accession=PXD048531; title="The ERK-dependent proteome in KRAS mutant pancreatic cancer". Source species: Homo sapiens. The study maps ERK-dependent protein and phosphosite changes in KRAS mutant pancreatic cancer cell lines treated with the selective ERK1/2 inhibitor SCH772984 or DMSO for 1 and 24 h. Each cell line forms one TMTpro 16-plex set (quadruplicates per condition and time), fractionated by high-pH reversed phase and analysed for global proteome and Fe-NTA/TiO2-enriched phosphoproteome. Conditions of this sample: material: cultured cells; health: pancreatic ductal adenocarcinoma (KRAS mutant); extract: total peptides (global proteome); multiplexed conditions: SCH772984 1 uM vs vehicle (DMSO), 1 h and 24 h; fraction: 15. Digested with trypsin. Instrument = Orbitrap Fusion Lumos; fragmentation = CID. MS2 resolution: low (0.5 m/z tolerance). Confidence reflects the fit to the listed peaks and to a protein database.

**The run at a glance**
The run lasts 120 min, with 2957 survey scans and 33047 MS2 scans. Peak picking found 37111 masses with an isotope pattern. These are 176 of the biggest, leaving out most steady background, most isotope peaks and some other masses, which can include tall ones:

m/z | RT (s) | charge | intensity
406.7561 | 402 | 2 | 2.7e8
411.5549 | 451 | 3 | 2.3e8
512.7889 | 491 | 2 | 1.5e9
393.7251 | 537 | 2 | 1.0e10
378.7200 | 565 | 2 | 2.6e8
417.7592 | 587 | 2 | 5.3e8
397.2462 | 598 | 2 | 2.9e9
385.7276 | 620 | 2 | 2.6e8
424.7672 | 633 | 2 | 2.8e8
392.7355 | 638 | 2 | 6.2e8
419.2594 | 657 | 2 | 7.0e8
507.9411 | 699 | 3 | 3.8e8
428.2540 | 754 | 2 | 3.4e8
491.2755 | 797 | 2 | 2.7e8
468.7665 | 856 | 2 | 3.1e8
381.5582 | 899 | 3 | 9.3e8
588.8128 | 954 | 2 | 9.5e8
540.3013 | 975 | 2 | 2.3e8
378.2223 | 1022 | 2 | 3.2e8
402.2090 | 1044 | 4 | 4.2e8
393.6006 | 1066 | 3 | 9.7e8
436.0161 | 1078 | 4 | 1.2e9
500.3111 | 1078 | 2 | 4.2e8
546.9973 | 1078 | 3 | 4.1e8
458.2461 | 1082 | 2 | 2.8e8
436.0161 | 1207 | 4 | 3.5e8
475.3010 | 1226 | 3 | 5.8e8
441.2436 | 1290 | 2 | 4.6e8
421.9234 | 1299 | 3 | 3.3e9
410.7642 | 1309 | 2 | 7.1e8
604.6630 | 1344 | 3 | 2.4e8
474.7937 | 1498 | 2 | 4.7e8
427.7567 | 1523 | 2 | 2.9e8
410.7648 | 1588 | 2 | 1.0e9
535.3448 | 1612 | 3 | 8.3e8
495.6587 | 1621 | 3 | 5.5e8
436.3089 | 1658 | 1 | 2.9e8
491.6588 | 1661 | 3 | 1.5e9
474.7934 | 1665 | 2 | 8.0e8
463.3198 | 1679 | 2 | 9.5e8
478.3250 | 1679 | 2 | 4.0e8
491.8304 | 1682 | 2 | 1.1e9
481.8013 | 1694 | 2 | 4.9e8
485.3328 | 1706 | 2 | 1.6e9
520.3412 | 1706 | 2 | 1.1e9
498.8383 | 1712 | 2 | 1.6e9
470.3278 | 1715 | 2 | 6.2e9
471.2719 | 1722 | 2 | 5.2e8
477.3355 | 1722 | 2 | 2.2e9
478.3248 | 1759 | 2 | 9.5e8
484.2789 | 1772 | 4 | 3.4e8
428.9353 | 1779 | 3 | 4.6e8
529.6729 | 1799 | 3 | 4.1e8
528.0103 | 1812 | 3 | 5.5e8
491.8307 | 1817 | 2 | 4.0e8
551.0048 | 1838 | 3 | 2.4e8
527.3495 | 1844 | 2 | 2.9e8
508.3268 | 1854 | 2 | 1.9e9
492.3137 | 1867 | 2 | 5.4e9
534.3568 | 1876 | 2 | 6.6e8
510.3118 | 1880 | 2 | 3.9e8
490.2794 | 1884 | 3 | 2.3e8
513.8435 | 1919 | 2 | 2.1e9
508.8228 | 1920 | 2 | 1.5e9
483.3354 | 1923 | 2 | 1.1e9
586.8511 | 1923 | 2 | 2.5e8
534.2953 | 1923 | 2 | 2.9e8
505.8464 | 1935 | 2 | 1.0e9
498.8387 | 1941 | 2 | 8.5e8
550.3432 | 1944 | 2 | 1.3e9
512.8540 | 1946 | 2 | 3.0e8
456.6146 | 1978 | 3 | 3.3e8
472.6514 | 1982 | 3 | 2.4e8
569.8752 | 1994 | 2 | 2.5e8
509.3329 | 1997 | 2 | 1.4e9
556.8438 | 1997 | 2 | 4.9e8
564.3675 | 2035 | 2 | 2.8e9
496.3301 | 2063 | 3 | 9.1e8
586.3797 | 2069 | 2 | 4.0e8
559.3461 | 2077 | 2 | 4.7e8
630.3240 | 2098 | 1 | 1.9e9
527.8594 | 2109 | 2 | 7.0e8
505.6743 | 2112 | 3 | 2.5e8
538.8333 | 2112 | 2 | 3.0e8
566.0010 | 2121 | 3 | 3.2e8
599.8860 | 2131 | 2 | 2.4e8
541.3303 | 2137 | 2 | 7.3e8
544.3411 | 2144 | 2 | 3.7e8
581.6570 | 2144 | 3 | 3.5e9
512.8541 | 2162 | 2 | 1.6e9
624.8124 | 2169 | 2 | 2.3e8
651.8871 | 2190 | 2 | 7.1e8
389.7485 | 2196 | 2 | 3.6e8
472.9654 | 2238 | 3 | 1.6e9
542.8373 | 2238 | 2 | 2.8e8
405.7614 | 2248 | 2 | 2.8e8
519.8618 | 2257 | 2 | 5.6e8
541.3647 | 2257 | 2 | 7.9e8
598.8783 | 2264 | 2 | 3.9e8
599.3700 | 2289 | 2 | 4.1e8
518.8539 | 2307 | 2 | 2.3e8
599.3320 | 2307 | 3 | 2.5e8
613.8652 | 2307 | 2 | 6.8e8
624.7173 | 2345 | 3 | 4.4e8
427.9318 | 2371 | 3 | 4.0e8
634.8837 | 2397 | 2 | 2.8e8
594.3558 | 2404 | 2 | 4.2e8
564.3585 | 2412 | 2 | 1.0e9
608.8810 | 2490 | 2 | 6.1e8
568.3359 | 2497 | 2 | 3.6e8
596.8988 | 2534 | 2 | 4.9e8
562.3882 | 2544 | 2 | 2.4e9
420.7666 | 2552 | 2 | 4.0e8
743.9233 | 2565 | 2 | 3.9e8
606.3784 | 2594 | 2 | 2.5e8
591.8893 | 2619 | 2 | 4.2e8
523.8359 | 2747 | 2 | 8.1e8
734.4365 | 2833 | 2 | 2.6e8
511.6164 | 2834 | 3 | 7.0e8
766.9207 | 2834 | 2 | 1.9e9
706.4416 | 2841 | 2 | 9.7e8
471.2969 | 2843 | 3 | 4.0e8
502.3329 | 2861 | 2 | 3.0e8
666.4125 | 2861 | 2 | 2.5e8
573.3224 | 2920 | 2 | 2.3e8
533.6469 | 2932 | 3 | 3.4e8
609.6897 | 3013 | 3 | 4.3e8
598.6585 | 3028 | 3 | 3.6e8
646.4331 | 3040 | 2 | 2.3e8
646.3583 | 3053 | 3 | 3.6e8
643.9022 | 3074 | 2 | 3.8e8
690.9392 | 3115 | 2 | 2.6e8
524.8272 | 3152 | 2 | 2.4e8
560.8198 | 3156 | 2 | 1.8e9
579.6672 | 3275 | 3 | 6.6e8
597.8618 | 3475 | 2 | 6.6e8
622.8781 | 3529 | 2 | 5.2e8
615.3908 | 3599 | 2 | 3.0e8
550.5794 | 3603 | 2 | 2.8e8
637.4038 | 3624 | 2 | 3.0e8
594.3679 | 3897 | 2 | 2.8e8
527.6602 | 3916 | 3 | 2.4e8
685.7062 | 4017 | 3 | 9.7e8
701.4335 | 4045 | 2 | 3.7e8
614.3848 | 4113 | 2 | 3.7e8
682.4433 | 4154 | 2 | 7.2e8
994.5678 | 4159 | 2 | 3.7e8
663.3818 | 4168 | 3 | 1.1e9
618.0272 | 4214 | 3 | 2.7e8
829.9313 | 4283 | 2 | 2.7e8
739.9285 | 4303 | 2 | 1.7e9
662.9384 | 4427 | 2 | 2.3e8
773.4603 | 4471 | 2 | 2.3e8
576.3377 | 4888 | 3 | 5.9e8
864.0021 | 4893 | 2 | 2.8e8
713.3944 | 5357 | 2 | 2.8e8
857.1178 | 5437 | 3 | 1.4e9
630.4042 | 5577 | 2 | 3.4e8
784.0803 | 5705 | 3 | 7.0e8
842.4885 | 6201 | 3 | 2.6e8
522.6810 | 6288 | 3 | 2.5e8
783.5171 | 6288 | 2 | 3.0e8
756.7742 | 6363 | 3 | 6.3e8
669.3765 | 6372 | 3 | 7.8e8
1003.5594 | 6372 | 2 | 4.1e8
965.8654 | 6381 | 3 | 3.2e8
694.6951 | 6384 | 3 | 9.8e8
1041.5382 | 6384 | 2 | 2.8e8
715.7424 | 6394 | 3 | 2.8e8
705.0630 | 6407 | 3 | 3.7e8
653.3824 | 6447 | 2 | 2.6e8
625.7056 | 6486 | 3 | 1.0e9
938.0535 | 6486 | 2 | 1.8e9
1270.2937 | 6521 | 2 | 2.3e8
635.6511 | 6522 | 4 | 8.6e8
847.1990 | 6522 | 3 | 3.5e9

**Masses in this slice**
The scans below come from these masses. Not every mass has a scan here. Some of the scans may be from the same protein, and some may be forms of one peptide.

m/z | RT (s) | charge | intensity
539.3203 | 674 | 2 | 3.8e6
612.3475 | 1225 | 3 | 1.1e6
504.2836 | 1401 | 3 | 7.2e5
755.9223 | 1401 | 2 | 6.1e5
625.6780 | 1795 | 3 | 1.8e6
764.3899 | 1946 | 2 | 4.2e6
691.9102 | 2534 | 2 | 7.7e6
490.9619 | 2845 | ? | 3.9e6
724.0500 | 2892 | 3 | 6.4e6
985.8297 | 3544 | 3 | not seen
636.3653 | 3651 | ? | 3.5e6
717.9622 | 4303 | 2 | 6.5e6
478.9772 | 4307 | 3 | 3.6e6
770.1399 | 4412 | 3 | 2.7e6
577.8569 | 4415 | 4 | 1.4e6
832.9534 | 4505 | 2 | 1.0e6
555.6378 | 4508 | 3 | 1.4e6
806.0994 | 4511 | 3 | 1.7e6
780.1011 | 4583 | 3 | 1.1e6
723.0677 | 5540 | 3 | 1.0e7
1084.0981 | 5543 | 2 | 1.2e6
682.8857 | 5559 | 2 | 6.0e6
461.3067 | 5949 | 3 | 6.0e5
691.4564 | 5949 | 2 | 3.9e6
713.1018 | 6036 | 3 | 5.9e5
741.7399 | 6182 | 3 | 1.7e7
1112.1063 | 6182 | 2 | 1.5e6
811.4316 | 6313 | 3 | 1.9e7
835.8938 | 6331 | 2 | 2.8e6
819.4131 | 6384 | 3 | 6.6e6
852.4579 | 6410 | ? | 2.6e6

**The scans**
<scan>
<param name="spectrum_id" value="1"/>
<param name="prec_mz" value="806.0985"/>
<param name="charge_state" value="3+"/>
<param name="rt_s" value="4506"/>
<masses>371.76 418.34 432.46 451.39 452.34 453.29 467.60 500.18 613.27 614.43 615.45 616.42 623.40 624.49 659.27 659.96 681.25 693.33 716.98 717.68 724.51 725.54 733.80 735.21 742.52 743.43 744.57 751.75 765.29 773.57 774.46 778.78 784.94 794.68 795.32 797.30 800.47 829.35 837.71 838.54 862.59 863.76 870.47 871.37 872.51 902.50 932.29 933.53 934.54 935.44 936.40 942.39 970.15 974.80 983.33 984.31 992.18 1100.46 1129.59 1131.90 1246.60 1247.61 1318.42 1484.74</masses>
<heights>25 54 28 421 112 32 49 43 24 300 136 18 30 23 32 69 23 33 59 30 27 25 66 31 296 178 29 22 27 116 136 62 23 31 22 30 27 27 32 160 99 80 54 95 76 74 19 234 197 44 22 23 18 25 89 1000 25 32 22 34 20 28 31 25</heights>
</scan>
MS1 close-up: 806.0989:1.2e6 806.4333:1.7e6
Leading candidate: [+304.2071]-ISTQQAPSEADLEQYK[+304.2071] (almost certain, 99%)
From: Sec1 family domain-containing protein 1 (SCFD1, Q8WVM8)
Ions assigned:
451.39 y1
614.43 y2
742.52 y3
933.53 b6
743.43 y3 13C
615.45 y2 13C
773.57 b12^2
452.34 y1 13C
862.59 b5
871.37 y4
983.33 b15^2
716.98 b11^2
418.34 b1
724.51 y3-H2O
371.76 y3^2
1246.60 b9

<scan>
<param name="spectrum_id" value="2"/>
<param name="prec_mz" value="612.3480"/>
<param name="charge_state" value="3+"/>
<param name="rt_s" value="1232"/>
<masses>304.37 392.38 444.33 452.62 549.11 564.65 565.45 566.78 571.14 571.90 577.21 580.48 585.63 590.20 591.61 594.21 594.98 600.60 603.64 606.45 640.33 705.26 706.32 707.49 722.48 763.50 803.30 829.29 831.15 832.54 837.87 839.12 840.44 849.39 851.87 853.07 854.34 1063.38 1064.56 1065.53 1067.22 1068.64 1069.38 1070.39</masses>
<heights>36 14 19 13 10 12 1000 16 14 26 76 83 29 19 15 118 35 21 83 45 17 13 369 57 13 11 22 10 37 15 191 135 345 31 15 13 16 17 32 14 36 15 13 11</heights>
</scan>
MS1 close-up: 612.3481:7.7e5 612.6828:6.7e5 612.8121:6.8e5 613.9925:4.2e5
Leading candidate: [+304.2071]-SAQDGPAPAEK[+304.2071]R (highly likely, 95%)
From: Zinc phosphodiesterase ELAC protein 2 (ELAC2, Q9BQ52)
Ions assigned:
565.45 y8^2
706.32 b4
707.49 b4 13C
831.15 b11^2
304.37 y2^2

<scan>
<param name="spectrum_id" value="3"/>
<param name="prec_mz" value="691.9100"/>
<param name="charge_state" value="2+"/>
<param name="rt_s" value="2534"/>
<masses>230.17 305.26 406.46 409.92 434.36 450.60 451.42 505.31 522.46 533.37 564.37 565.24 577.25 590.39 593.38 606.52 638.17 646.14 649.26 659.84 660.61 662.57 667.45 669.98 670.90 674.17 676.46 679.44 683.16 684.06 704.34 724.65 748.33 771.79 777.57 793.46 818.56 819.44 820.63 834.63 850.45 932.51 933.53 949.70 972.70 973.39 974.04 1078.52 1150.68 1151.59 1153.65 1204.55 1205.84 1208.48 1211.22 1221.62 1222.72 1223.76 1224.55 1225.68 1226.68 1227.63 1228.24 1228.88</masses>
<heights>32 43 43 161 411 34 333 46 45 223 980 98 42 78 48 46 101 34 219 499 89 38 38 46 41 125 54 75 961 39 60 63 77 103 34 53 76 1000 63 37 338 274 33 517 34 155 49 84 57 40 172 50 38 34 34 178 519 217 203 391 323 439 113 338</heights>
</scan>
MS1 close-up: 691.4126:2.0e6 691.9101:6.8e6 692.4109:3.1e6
Leading candidate: [+304.2071]-EVGNDLK[+304.2071] (almost certain, 99%)
From: RAD50-interacting protein 1 (RINT1, Q6NUQ1)
Ions assigned:
819.44 b5
564.37 y2
683.16 prec-H2O^2
949.70 y6
434.36 b1
850.45 y5
451.42 y1
932.51 b6
533.37 b2
565.24 y2 13C
590.39 b3
679.44 y3
820.63 b5 13C
704.34 b4
676.46 a4
793.46 y4
505.31 a2
406.46 a1
662.57 y3-NH3
933.53 b6 13C

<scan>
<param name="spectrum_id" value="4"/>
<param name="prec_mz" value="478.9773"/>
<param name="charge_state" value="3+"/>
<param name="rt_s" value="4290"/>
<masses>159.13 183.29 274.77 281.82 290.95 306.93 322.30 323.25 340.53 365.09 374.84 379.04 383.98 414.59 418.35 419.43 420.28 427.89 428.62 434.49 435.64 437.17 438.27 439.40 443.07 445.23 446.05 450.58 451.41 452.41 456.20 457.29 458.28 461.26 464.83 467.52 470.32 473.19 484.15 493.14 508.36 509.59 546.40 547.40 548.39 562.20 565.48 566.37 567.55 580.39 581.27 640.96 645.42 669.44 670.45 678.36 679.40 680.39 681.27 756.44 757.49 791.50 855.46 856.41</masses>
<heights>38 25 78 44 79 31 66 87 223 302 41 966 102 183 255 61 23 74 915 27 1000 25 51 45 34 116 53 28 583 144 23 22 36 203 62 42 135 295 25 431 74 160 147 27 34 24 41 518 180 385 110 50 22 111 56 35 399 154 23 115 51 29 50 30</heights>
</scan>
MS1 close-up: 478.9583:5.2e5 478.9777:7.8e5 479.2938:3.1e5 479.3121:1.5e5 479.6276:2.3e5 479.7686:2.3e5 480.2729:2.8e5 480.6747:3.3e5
Leading candidate: [+304.2071]-IQPILDK[+304.2071] (highly likely, 95%)
From: RAD50-interacting protein 1 (RINT1, Q6NUQ1)
Ions assigned:
435.64 b5^2
379.04 b4^2
451.41 y1
566.37 y2
493.14 b6^2
679.40 y3
473.19 prec-H2O^3
418.35 b1
340.53 y3^2
567.55 y2 13C
509.59 y6^2
680.39 y3 13C
546.40 b2
452.41 y1 13C
445.23 y5^2
756.44 b4
419.43 b1 13C
757.49 b4 13C
548.39 y2-H2O
547.40 b2 13C

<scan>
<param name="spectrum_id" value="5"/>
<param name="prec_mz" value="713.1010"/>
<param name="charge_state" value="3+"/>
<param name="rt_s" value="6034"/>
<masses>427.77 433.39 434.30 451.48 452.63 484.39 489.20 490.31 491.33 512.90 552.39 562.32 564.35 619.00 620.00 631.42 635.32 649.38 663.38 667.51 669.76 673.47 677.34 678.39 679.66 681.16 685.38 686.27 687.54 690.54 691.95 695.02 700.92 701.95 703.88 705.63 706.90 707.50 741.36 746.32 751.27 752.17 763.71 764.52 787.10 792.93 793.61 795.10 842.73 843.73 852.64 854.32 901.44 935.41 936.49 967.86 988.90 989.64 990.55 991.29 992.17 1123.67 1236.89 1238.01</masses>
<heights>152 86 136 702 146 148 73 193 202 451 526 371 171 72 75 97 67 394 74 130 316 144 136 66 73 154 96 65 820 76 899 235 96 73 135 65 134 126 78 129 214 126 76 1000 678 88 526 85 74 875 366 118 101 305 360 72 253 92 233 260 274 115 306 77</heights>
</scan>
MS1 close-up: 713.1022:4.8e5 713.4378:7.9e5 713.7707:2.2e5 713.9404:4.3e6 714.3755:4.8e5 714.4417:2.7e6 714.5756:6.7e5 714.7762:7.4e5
Leading candidate: [+304.2071]-EPPLLLGVLHPN[+0.9840]TK[+304.2071] (almost certain, 99%)
From: Adipocyte plasma membrane-associated protein (APMAP, Q9HDC9)
Ions assigned:
764.52 y4
687.54 b10^2
451.48 y1
552.39 y2
793.61 b12^2
512.90 b7^2
562.32 b8^2
852.64 y13^2
1236.89 b9
452.63 y1 13C
434.30 b1
667.51 y3
707.50 prec-H2O^3
1123.67 b8
901.44 y5
433.39 y1-H2O
741.36 b4
1238.01 b9 13C
967.86 b6
619.00 b9^2

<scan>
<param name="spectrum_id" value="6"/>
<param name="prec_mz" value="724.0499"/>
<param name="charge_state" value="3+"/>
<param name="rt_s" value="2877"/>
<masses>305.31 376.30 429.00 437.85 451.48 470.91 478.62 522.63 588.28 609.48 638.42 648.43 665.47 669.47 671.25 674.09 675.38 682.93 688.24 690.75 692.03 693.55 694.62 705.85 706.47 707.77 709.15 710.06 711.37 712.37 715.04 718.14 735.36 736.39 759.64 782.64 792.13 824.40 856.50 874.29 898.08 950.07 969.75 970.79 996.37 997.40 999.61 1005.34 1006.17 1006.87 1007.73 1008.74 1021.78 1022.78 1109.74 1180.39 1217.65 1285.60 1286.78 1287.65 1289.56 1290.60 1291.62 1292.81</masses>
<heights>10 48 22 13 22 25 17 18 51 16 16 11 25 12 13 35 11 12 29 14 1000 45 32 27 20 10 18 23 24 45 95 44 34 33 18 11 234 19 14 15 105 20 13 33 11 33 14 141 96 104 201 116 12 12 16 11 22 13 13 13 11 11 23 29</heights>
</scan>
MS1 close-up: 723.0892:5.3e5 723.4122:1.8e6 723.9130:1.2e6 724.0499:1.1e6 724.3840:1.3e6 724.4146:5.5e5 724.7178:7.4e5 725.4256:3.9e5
Leading candidate: [+304.2071]-APDGQTVAGEVMGPQRPR (highly likely, 90%)
From: WD repeat-containing protein 44 (WDR44, Q5JSH3)
Ions assigned:
792.13 y15^2
898.08 y17^2
588.28 b3
376.30 b1
718.14 prec-H2O^3
470.91 y8^2
665.47 b11^2

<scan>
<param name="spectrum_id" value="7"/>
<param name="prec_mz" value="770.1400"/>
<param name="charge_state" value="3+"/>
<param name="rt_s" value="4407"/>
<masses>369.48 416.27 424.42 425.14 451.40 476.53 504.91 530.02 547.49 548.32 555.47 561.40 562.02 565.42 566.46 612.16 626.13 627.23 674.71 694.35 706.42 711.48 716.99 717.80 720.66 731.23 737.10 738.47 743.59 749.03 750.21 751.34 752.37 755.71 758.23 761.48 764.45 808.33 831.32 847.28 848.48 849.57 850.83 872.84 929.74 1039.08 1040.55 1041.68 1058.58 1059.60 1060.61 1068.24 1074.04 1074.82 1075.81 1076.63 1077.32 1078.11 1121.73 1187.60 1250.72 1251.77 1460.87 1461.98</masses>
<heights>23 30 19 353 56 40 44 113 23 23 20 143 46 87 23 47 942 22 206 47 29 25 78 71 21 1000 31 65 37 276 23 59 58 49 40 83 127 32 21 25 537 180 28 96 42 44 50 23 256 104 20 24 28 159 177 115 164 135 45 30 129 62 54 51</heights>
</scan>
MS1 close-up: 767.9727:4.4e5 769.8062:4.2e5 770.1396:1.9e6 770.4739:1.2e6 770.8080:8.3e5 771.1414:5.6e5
Leading candidate: [+304.2071]-K[+304.2071]ITGIEPLPGENK[+304.2071] (almost certain, 99%)
From: WD repeat-containing protein 44 (WDR44, Q5JSH3)
Ions assigned:
731.23 b8^2
626.13 b6^2
848.48 y5
425.14 y5^2
1058.58 y7
674.71 b7^2
849.57 y5 13C
561.40 b5^2
1250.72 b6
764.45 prec-H2O^3
530.02 y7^2
1059.60 y7 13C
872.84 b11^2
565.42 y2
1251.77 b6 13C
751.34 y4
451.40 y1
1460.87 b8
1461.98 b8 13C
1040.55 y7-H2O
694.35 y3
1121.73 b5
504.91 b4^2
929.74 b12^2
476.53 b3^2
1187.60 y8
548.32 y2-NH3
1041.68 y7-H2O 13C
369.48 b1^2
566.46 y2 13C

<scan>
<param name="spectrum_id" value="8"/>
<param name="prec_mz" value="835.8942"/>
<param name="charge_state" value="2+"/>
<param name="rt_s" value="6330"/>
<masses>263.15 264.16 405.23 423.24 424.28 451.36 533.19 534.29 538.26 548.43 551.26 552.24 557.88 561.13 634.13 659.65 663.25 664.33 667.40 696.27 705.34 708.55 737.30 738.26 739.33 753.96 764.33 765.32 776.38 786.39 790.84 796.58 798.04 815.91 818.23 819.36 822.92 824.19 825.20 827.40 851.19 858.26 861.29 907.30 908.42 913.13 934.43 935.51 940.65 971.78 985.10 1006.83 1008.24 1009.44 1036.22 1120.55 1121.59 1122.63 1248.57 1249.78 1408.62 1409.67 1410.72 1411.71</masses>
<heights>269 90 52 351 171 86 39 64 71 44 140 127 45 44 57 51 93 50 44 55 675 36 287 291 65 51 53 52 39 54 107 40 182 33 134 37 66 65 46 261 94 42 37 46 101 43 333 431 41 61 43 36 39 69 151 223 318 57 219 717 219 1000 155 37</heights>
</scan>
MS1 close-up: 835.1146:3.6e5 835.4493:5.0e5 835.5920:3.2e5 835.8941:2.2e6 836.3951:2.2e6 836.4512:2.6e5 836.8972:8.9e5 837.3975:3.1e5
Leading candidate: [+304.2071]-NDETGLWQC[+57.0215]PF (almost certain, 99%)
From: Transcription elongation factor SPT6 (SUPT6H, Q7KZ85)
Ions assigned:
423.24 y3
934.43 b6
737.30 y5
263.15 y2
1120.55 b7
1408.62 b9
1248.57 b8
551.26 y4
663.25 b3
534.29 b2
764.33 b4
405.23 y3-H2O
664.33 b3 13C
907.30 y7
533.19 y4-H2O

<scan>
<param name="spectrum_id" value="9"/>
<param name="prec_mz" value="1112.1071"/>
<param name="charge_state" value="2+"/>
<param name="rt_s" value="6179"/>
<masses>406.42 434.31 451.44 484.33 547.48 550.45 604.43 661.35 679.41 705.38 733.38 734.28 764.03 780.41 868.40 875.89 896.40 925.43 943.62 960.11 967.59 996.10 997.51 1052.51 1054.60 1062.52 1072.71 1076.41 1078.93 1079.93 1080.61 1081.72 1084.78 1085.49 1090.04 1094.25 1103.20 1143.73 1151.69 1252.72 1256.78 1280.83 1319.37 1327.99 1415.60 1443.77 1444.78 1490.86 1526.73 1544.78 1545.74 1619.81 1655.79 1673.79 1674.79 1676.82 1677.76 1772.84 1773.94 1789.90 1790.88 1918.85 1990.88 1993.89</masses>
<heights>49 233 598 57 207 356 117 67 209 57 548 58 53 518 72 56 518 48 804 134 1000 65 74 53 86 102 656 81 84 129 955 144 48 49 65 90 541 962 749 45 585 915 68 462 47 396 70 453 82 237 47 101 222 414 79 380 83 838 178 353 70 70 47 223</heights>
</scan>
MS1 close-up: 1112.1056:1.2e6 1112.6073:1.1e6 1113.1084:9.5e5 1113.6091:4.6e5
Leading candidate: [+304.2071]-ELGEYALAEYTEVK[+304.2071] (almost certain, 99%)
From: Retinaldehyde dehydrogenase 3 (ALDH1A3, P47895)
Ions assigned:
967.59 b6
1143.73 y7
1080.61 b7
1280.83 b9
1772.84 b13
943.62 y5
1151.69 b8
1072.71 y6
451.44 y1
1256.78 y8
733.38 b4
1103.20 prec-H2O^2
780.41 y4
896.40 b5
1327.99 y9
1490.86 y10
1673.79 b12
1443.77 b10
1676.82 y12
550.45 y2
1789.90 y13
1544.78 b11
434.31 b1
1655.79 b12-H2O
679.41 y3
547.48 b2
1773.94 b13 13C
1081.72 b7 13C
604.43 b3
1062.52 b7-H2O
1619.81 y11
1054.60 y6-H2O
1677.76 y12 13C
1526.73 b11-H2O
1674.79 b12 13C
868.40 a5
1444.78 b10 13C
1790.88 y13 13C
661.35 y3-H2O
734.28 b4 13C
705.38 a4
1052.51 a7
406.42 a1
925.43 y5-H2O
1545.74 b11 13C
1252.72 a9

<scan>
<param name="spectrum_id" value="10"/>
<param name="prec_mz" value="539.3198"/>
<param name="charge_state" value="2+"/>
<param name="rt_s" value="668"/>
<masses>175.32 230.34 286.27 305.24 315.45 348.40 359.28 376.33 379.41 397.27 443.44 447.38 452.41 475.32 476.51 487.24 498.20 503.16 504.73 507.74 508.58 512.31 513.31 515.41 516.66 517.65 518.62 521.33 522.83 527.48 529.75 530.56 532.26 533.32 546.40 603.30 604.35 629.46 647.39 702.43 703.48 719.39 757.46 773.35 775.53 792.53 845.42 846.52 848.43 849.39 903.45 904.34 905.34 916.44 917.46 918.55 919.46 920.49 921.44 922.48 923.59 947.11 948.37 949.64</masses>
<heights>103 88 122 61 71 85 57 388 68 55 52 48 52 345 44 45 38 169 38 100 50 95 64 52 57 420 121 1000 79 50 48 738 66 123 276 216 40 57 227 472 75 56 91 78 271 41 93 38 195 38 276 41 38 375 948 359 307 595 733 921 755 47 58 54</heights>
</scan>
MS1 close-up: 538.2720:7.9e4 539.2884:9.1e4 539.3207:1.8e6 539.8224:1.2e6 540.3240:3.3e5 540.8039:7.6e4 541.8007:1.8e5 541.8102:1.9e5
Leading candidate: [+304.2071]-AVATQQR (almost certain, 99%)
From: Trafficking protein particle complex subunit 12 (TRAPPC12, Q8WVT3)
Ions assigned:
530.56 prec-H2O^2
702.43 y6
376.33 b1
475.32 b2
546.40 b3
903.45 b6
775.53 b5
647.39 b4
603.30 y5
286.27 y2-NH3
175.32 y1
757.46 b5-H2O
348.40 a1
703.48 y6 13C
532.26 y4
629.46 b4-H2O
447.38 a2
476.51 b2 13C
904.34 b6 13C
604.35 y5 13C

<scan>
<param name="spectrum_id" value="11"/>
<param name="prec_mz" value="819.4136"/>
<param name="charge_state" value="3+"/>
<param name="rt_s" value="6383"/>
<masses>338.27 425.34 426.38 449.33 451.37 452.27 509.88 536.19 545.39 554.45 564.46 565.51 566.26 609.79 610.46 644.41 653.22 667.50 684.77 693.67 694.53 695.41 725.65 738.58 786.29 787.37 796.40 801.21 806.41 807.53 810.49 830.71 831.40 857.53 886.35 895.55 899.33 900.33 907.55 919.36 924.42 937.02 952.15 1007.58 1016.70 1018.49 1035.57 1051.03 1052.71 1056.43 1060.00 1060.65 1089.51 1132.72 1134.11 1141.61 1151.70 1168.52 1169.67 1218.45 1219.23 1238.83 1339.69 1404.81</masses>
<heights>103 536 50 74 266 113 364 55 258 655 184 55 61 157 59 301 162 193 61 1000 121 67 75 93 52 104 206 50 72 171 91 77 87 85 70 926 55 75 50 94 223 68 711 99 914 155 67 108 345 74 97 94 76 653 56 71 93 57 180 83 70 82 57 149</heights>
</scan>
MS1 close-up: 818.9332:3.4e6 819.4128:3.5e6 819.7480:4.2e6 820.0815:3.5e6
Leading candidate: [+304.2071]-GSPFPEVAESVQQELESYR (almost certain, 99%)
From: Sec1 family domain-containing protein 1 (SCFD1, Q8WVM8)
Ions assigned:
693.67 b4
895.55 b14^2
1016.70 b16^2
952.15 b15^2
554.45 y4
1132.72 b18-H2O^2
425.34 y3
509.88 b7^2
1052.71 y8
644.41 b10-H2O^2
545.39 b8^2
924.42 y7
796.40 y6
667.50 y5
609.79 b9^2
1018.49 b7
1404.81 b11
694.53 b4 13C
338.27 y2
1007.58 b16-H2O^2
1060.00 b17^2
919.36 b6
1151.70 y9
831.40 b13^2
1238.83 y10
1089.51 b8
449.33 b2
1141.61 b18^2
1035.57 y8-NH3
684.77 y11^2
907.55 y7-NH3
426.38 y3 13C

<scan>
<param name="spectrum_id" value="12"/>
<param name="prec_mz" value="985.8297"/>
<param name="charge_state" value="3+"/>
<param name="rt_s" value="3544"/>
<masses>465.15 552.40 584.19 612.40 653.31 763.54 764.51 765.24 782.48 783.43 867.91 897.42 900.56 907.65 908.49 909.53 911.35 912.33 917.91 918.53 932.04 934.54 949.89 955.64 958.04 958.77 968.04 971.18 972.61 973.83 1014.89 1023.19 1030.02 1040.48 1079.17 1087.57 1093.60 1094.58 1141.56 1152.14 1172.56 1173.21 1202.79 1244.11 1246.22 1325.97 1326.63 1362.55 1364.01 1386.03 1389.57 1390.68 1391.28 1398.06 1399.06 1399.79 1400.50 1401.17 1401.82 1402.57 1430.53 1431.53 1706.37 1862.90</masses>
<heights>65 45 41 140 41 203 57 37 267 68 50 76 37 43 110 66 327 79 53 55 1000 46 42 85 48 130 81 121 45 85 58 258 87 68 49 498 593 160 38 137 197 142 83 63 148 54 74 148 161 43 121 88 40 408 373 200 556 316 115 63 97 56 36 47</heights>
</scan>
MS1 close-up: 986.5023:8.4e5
Leading candidate: [+304.2071]-C[+57.0215]FPSDETC[+57.0215]EK[+304.2071]PVDETTK[+304.2071] (almost certain, 99%)
From: WD repeat-containing protein 44 (WDR44, Q5JSH3)
Ions assigned:
932.04 b10^2
1093.60 y7
1087.57 b13^2
911.35 b5
782.48 y4
1023.19 y12^2
763.54 y8^2
1172.56 y15^2
1094.58 y7 13C
1246.22 y16^2
612.40 b2
1152.14 b14^2
958.77 y11^2
908.49 y10^2
1430.53 b9
1030.02 b12^2
1202.79 b15^2
912.33 b5 13C
897.42 y5
1040.48 b6
783.43 y4 13C
465.15 b1
1244.11 b16-H2O^2
1431.53 b9 13C
1862.90 b10
552.40 y2
584.19 a2
653.31 y3
1141.56 b7

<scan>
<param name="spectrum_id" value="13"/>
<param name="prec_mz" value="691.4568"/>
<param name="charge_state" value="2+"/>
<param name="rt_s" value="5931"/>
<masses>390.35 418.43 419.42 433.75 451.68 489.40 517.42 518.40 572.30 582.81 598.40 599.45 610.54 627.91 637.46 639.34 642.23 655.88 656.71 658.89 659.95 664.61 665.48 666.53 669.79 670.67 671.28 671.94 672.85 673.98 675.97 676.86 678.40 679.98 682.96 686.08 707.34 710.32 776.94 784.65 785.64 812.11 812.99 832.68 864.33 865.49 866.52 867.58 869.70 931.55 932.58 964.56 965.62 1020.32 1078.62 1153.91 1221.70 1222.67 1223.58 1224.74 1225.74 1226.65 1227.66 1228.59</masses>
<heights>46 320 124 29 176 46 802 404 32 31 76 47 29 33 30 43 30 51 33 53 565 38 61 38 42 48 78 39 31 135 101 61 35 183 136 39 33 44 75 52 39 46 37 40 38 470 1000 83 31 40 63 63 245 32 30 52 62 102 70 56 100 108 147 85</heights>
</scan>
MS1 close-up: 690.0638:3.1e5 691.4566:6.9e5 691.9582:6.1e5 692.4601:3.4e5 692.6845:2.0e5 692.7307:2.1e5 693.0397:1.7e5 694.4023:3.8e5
Leading candidate: [+304.2071]-LVPGLFK[+304.2071] (highly likely, 85%)
From: Polycomb complex protein BMI-1 (BMI1, P35226) (or a close relative)
Ions assigned:
517.42 b2
865.49 y5
418.43 b1
419.42 b1 13C
598.40 y2
964.56 y6
784.65 b5
489.40 a2
390.35 a1
931.55 b6

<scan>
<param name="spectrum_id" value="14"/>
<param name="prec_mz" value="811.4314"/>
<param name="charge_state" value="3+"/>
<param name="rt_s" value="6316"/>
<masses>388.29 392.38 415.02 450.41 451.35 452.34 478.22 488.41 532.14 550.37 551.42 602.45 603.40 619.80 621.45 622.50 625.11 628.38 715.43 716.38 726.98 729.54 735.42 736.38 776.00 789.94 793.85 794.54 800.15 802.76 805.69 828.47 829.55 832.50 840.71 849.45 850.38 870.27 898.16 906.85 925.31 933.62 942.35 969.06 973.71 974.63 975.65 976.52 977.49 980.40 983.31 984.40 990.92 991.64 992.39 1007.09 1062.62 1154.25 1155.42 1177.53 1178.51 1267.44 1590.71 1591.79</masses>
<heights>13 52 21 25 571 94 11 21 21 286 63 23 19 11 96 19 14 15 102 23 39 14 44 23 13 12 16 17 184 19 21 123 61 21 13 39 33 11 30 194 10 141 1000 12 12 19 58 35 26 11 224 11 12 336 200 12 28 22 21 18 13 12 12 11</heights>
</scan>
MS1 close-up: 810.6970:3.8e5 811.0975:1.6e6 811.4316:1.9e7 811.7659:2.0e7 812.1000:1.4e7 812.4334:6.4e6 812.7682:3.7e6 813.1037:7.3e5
Leading candidate: [+304.2071]-SPLIIFSDC[+57.0215]DMNNAVK[+304.2071] (almost certain, 99%)
From: 4-trimethylaminobutyraldehyde dehydrogenase (ALDH9A1, P49189)
Ions assigned:
942.35 b14^2
451.35 y1
991.64 b15^2
550.37 y2
906.85 b13^2 or y13-H2O^2
828.47 b5
715.43 b4
621.45 y3
452.34 y1 13C
551.42 y2 13C
829.55 b5 13C
975.65 b6
392.38 b1
735.42 y4
849.45 y5
726.98 b10^2
976.52 b6 13C
1062.62 b7
602.45 b3
716.38 b4 13C
736.38 y4 13C
832.50 y5-NH3
805.69 prec-H2O^3
488.41 b6^2
622.50 y3 13C

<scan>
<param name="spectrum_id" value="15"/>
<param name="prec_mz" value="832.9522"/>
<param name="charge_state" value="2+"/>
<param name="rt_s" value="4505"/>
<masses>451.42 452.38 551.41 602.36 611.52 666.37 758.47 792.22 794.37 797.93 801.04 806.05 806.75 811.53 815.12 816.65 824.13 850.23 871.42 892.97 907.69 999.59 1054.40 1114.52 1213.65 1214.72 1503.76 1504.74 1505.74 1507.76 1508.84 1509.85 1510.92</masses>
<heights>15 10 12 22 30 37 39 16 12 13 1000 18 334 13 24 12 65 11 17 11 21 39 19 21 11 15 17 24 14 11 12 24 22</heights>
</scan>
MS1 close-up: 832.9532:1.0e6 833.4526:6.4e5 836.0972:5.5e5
Leading candidate: [+304.2071]-M[+15.9949]VDQLFC[+57.0215]K[+304.2071] (highly likely, 90%)
From: General transcription factor II-I (GTF2I, P78347)
Ions assigned:
824.13 prec-H2O^2
999.59 y5
758.47 y3
666.37 b3
611.52 y2
907.69 b5
1114.52 y6

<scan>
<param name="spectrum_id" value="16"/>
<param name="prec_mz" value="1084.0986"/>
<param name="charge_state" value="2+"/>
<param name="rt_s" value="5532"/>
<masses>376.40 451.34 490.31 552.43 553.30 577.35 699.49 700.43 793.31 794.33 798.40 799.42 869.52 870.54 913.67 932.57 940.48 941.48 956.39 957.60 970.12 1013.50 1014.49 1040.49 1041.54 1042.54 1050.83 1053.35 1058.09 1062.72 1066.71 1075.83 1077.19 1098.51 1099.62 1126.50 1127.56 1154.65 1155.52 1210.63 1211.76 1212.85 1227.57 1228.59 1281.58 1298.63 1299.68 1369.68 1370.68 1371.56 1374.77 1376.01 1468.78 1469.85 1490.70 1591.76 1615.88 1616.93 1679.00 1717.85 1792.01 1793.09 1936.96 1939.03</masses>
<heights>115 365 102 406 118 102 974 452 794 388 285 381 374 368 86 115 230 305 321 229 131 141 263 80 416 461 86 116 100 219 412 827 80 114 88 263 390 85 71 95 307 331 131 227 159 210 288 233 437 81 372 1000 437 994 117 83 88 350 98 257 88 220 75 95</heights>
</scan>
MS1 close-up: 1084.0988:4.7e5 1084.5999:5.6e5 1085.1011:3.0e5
Leading candidate: [+304.2071]-ANSTDYGLTAAVFTK[+304.2071] (almost certain, 99%)
From: Retinaldehyde dehydrogenase 3 (ALDH1A3, P47895)
Ions assigned:
699.49 y3
793.31 b5
700.43 y3 13C
1468.78 b12
1041.54 y7
552.43 y2
794.33 b5 13C
869.52 y5
1374.77 y10
451.34 y1
956.39 b6
1211.76 y9
798.40 y4
1126.50 b8
1369.68 b11
940.48 y6
1298.63 b10
1281.58 b10-NH3
1013.50 b7
1227.57 b9
553.30 y2 13C
376.40 b1
577.35 b3
490.31 b2
1210.63 b9-NH3
1792.01 y14
1615.88 b13
1154.65 y8
1155.52 y8 13C

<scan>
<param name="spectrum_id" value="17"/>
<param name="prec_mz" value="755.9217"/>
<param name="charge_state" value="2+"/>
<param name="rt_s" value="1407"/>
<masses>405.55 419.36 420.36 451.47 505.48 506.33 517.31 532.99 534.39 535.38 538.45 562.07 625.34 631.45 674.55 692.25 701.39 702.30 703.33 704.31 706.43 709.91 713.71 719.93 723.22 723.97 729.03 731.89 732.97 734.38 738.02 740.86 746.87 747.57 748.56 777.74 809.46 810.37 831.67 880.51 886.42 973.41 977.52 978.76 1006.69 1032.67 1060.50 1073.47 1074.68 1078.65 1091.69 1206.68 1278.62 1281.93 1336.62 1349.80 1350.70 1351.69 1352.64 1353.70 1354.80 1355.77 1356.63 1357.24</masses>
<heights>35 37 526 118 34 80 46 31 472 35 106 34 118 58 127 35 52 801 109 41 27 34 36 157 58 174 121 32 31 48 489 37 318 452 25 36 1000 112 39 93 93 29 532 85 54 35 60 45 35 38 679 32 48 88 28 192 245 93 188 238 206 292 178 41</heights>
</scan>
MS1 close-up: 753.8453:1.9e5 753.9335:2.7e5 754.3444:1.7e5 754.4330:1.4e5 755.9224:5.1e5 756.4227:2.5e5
Leading candidate: [+304.2071]-DNPAPSSSK[+304.2071] (almost certain, 99%)
From: DDB1- and CUL4-associated factor 5 (DCAF5, Q96JK2)
Ions assigned:
809.46 y5
702.30 b4
1091.69 y8
977.52 y7
420.36 b1
534.39 b2
746.87 prec-H2O^2
674.55 a4
625.34 y3
451.47 y1
810.37 y5 13C
703.33 b4 13C
538.45 y2
886.42 b6
880.51 y6
506.33 a2
1060.50 b8
631.45 b3
517.31 b2-NH3
535.38 b2 13C
405.55 y5^2
1032.67 a8
973.41 b7

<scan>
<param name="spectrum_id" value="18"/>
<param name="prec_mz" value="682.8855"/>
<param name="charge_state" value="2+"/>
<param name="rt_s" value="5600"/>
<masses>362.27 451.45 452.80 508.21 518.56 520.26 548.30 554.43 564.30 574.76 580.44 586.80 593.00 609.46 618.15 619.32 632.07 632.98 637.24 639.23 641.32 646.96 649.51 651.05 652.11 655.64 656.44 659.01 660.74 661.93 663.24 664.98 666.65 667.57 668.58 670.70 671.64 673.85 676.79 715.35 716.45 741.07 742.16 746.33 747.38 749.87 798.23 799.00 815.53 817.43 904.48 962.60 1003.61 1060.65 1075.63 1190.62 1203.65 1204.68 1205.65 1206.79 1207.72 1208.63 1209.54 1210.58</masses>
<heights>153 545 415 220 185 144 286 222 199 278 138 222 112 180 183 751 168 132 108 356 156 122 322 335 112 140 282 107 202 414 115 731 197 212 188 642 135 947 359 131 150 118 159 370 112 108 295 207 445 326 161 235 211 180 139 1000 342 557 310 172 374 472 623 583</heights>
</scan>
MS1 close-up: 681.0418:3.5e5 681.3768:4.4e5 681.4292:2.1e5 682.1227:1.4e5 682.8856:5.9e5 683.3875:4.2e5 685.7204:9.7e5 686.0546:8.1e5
Leading candidate: [+304.2071]-GWAPVFLDR (almost certain, 99%)
From: Cytosolic Fe-S cluster assembly factor NUBP2 (NUBP2, Q9Y5Y2)
Ions assigned:
1190.62 b8
673.85 prec-H2O^2
619.32 b3
815.53 b5
746.33 y6
817.43 y7
649.51 y5
548.30 b2
962.60 b6
1003.61 y8
362.27 b1
716.45 b4
520.26 a2
1075.63 b7
747.38 y6 13C

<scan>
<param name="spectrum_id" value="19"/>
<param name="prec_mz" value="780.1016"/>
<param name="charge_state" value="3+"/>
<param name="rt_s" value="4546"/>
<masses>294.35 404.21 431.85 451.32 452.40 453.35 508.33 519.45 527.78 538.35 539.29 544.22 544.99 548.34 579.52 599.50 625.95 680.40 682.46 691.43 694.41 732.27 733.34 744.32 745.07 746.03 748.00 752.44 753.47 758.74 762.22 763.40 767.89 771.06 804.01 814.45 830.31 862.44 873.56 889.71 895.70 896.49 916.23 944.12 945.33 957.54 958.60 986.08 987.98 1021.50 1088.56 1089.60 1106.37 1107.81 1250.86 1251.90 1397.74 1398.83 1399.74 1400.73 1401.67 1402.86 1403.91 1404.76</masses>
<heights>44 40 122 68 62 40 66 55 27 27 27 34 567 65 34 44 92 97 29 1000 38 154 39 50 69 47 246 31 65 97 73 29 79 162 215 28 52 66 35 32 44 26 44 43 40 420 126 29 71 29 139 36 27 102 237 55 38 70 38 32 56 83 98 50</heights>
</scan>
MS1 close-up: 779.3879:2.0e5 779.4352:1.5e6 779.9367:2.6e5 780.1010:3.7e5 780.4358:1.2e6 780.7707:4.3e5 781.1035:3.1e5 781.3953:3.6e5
Leading candidate: [+304.2071]-ANELPQPPVPEPAN[+0.9840]AGK[+304.2071] (almost certain, 98%)
From: General transcription factor II-I (GTF2I, P78347)
Ions assigned:
691.43 y11^2
544.99 y8^2
957.54 b6
1250.86 b9
804.01 y13^2
732.27 b4
1088.56 y8
958.60 b6 13C
431.85 y6^2
625.95 b9^2
451.32 y1
862.44 y6
508.33 y2
1251.90 b9 13C
733.34 b4 13C
694.41 y4
1089.60 y8 13C

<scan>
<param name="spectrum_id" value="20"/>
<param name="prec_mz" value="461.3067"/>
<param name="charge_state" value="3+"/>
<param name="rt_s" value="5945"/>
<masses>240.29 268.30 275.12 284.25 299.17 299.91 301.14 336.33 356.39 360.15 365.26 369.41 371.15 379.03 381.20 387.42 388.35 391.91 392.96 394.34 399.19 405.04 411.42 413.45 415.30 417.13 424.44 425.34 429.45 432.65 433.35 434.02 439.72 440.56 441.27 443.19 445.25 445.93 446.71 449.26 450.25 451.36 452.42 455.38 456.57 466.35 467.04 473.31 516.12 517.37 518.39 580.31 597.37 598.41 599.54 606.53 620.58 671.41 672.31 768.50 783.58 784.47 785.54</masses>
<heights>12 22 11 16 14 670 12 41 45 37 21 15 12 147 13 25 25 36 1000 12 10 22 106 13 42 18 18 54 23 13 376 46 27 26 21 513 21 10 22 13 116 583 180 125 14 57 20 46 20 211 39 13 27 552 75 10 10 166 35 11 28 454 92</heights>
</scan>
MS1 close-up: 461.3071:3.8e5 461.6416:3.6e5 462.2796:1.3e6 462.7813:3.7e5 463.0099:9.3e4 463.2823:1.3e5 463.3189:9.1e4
Same neutral mass as scan 13, in a different charge state and at about the same time. The peaks in common include that scan's b2, b5 and y2.
Leading candidate: [+304.2071]-LVPGLFK[+304.2071] (almost certain, 99%)
From: Polycomb complex protein BMI-1 (BMI1, P35226) (or a close relative)
Ions assigned:
392.96 b5^2
299.91 y2^2
451.36 y1
598.41 y2
784.47 b5
433.35 y5^2 or y1-H2O
517.37 b2
452.42 y1 13C
671.41 b4
455.38 prec-H2O^3
785.54 b5 13C
599.54 y2 13C
466.35 b6^2
336.33 b4^2
518.39 b2 13C
672.31 b4 13C

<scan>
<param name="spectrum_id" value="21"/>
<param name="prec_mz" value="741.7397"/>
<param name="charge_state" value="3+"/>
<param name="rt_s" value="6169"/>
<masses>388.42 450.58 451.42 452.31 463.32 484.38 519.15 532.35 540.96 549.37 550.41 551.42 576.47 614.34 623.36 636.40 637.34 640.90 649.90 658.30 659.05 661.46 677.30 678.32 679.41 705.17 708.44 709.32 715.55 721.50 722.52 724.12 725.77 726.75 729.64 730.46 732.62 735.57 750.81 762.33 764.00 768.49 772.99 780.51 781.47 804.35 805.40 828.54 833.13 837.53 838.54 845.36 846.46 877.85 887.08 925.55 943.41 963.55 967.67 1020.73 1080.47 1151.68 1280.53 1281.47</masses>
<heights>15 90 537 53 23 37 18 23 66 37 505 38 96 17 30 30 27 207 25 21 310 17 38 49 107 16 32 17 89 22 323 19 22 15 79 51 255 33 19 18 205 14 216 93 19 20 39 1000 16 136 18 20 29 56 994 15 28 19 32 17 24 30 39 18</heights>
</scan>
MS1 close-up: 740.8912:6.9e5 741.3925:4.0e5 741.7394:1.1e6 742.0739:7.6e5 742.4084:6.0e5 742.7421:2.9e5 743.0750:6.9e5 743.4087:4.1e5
The same neutral mass as scan 9, at another charge and at about the same time. The peaks in common include that scan's b6, b7, b8, y1, y2, y3 and y4.
Leading candidate: [+304.2071]-ELGEYALAEYTEVK[+304.2071] (almost certain, 99%)
From: Retinaldehyde dehydrogenase 3 (ALDH1A3, P47895)
Ions assigned:
828.54 b12-H2O^2
887.08 b13^2
451.42 y1
550.41 y2
722.52 b10^2
772.99 b11^2
640.90 b9^2
764.00 b11-H2O^2
837.53 b12^2
679.41 y3
576.47 b8^2 or a3
780.51 y4
715.55 b4-H2O
540.96 b7^2
452.31 y1 13C
551.42 y2 13C
967.67 b6
1151.68 b8
1080.47 b7
781.47 y4 13C

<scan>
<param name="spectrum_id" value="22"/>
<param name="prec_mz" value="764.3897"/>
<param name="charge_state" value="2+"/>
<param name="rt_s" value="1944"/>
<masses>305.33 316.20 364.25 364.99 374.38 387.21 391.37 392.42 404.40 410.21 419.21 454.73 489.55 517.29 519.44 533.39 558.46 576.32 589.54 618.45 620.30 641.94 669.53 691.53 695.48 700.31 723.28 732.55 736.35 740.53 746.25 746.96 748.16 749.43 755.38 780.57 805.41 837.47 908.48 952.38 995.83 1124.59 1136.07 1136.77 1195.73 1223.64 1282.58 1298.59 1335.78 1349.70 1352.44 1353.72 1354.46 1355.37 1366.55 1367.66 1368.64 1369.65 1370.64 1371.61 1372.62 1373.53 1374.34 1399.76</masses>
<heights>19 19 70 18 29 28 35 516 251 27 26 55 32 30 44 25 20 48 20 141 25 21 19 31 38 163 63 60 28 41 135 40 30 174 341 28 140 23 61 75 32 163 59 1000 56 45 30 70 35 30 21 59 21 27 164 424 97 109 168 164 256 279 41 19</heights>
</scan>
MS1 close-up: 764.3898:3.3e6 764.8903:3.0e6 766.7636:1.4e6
Leading candidate: [+304.2071]-SPSFGGASEASAR (almost certain, 99%)
From: Trafficking protein particle complex subunit 12 (TRAPPC12, Q8WVT3)
Ions assigned:
1136.77 y12
392.42 b1
755.38 prec-H2O^2
404.40 y4
1124.59 b9
805.41 y9
952.38 y10
364.25 a1
723.28 b4
908.48 b7
1353.72 b12
1195.73 b10
576.32 b3
695.48 a4
1335.78 b12-H2O
691.53 y7
1282.58 b11
780.57 b5
387.21 y4-NH3
620.30 y6
533.39 y5
837.47 b6
558.46 b3-H2O
316.20 y3-NH3

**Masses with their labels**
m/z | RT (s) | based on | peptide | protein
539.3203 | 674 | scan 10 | [+304.2071]-AVATQQR | TRAPPC12
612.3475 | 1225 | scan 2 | [+304.2071]-SAQDGPAPAEK[+304.2071]R | ELAC2
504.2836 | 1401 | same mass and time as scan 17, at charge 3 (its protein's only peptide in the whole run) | [+304.2071]-DNPAPSSSK[+304.2071] | DCAF5 (rests on one peptide)
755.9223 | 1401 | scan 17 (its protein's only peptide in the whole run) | [+304.2071]-DNPAPSSSK[+304.2071] | DCAF5 (rests on one peptide)
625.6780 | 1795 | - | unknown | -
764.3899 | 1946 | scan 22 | [+304.2071]-SPSFGGASEASAR | TRAPPC12
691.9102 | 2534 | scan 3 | [+304.2071]-EVGNDLK[+304.2071] | RINT1
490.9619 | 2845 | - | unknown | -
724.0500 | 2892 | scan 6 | [+304.2071]-APDGQTVAGEVMGPQRPR | WDR44
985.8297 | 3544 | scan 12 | [+304.2071]-C[+57.0215]FPSDETC[+57.0215]EK[+304.2071]PVDETTK[+304.2071] | WDR44
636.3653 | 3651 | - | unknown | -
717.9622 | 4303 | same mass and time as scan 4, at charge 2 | [+304.2071]-IQPILDK[+304.2071] | RINT1
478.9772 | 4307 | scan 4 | [+304.2071]-IQPILDK[+304.2071] | RINT1
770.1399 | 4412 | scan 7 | [+304.2071]-K[+304.2071]ITGIEPLPGENK[+304.2071] | WDR44
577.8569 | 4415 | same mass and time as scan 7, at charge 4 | [+304.2071]-K[+304.2071]ITGIEPLPGENK[+304.2071] | WDR44
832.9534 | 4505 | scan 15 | [+304.2071]-M[+15.9949]VDQLFC[+57.0215]K[+304.2071] | GTF2I
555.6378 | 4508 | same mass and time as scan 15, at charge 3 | [+304.2071]-M[+15.9949]VDQLFC[+57.0215]K[+304.2071] | GTF2I
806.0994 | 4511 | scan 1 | [+304.2071]-ISTQQAPSEADLEQYK[+304.2071] | SCFD1
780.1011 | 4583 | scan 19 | [+304.2071]-ANELPQPPVPEPAN[+0.9840]AGK[+304.2071] | GTF2I
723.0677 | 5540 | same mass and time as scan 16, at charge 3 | [+304.2071]-ANSTDYGLTAAVFTK[+304.2071] | ALDH1A3
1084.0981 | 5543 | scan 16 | [+304.2071]-ANSTDYGLTAAVFTK[+304.2071] | ALDH1A3
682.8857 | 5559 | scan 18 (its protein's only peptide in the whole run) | [+304.2071]-GWAPVFLDR | NUBP2 (rests on one peptide)
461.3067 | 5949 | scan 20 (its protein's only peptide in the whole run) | [+304.2071]-LVPGLFK[+304.2071] | BMI1 (or a close relative) (rests on one peptide)
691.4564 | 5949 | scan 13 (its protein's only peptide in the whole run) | [+304.2071]-LVPGLFK[+304.2071] | BMI1 (or a close relative) (rests on one peptide)
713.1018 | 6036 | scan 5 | [+304.2071]-EPPLLLGVLHPN[+0.9840]TK[+304.2071] | APMAP
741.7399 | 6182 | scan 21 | [+304.2071]-ELGEYALAEYTEVK[+304.2071] | ALDH1A3
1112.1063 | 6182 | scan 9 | [+304.2071]-ELGEYALAEYTEVK[+304.2071] | ALDH1A3
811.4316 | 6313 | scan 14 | [+304.2071]-SPLIIFSDC[+57.0215]DMNNAVK[+304.2071] | ALDH9A1
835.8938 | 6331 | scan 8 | [+304.2071]-NDETGLWQC[+57.0215]PF | SUPT6H
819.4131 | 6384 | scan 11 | [+304.2071]-GSPFPEVAESVQQELESYR | SCFD1
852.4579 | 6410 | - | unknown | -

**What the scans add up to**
- Scans 1 and 11: 2 peptides of Sec1 family domain-containing protein 1 (SCFD1, Q8WVM8). These scans cover residues 331-349 and 462-477 of its 642 residues.
- Scans 3 and 4: 2 peptides of RAD50-interacting protein 1 (RINT1, Q6NUQ1). These scans cover residues 63-69 and 355-361 of its 792 residues.
- Scans 6, 7 and 12: 3 peptides of WD repeat-containing protein 44 (WDR44, Q5JSH3). These scans cover residues 140-156, 324-341 and 744-756 of its 913 residues.
- Scans 9, 16 and 21: 2 peptides of Retinaldehyde dehydrogenase 3 (ALDH1A3, P47895). These scans cover residues 432-446 and 488-501 of its 512 residues.
- Scans 10 and 22: 2 peptides of Trafficking protein particle complex subunit 12 (TRAPPC12, Q8WVT3). These scans cover residues 182-194 and 322-328 of its 735 residues.
- Scans 15 and 19: 2 peptides of General transcription factor II-I (GTF2I, P78347). These scans cover residues 327-343 and 469-476 of its 998 residues.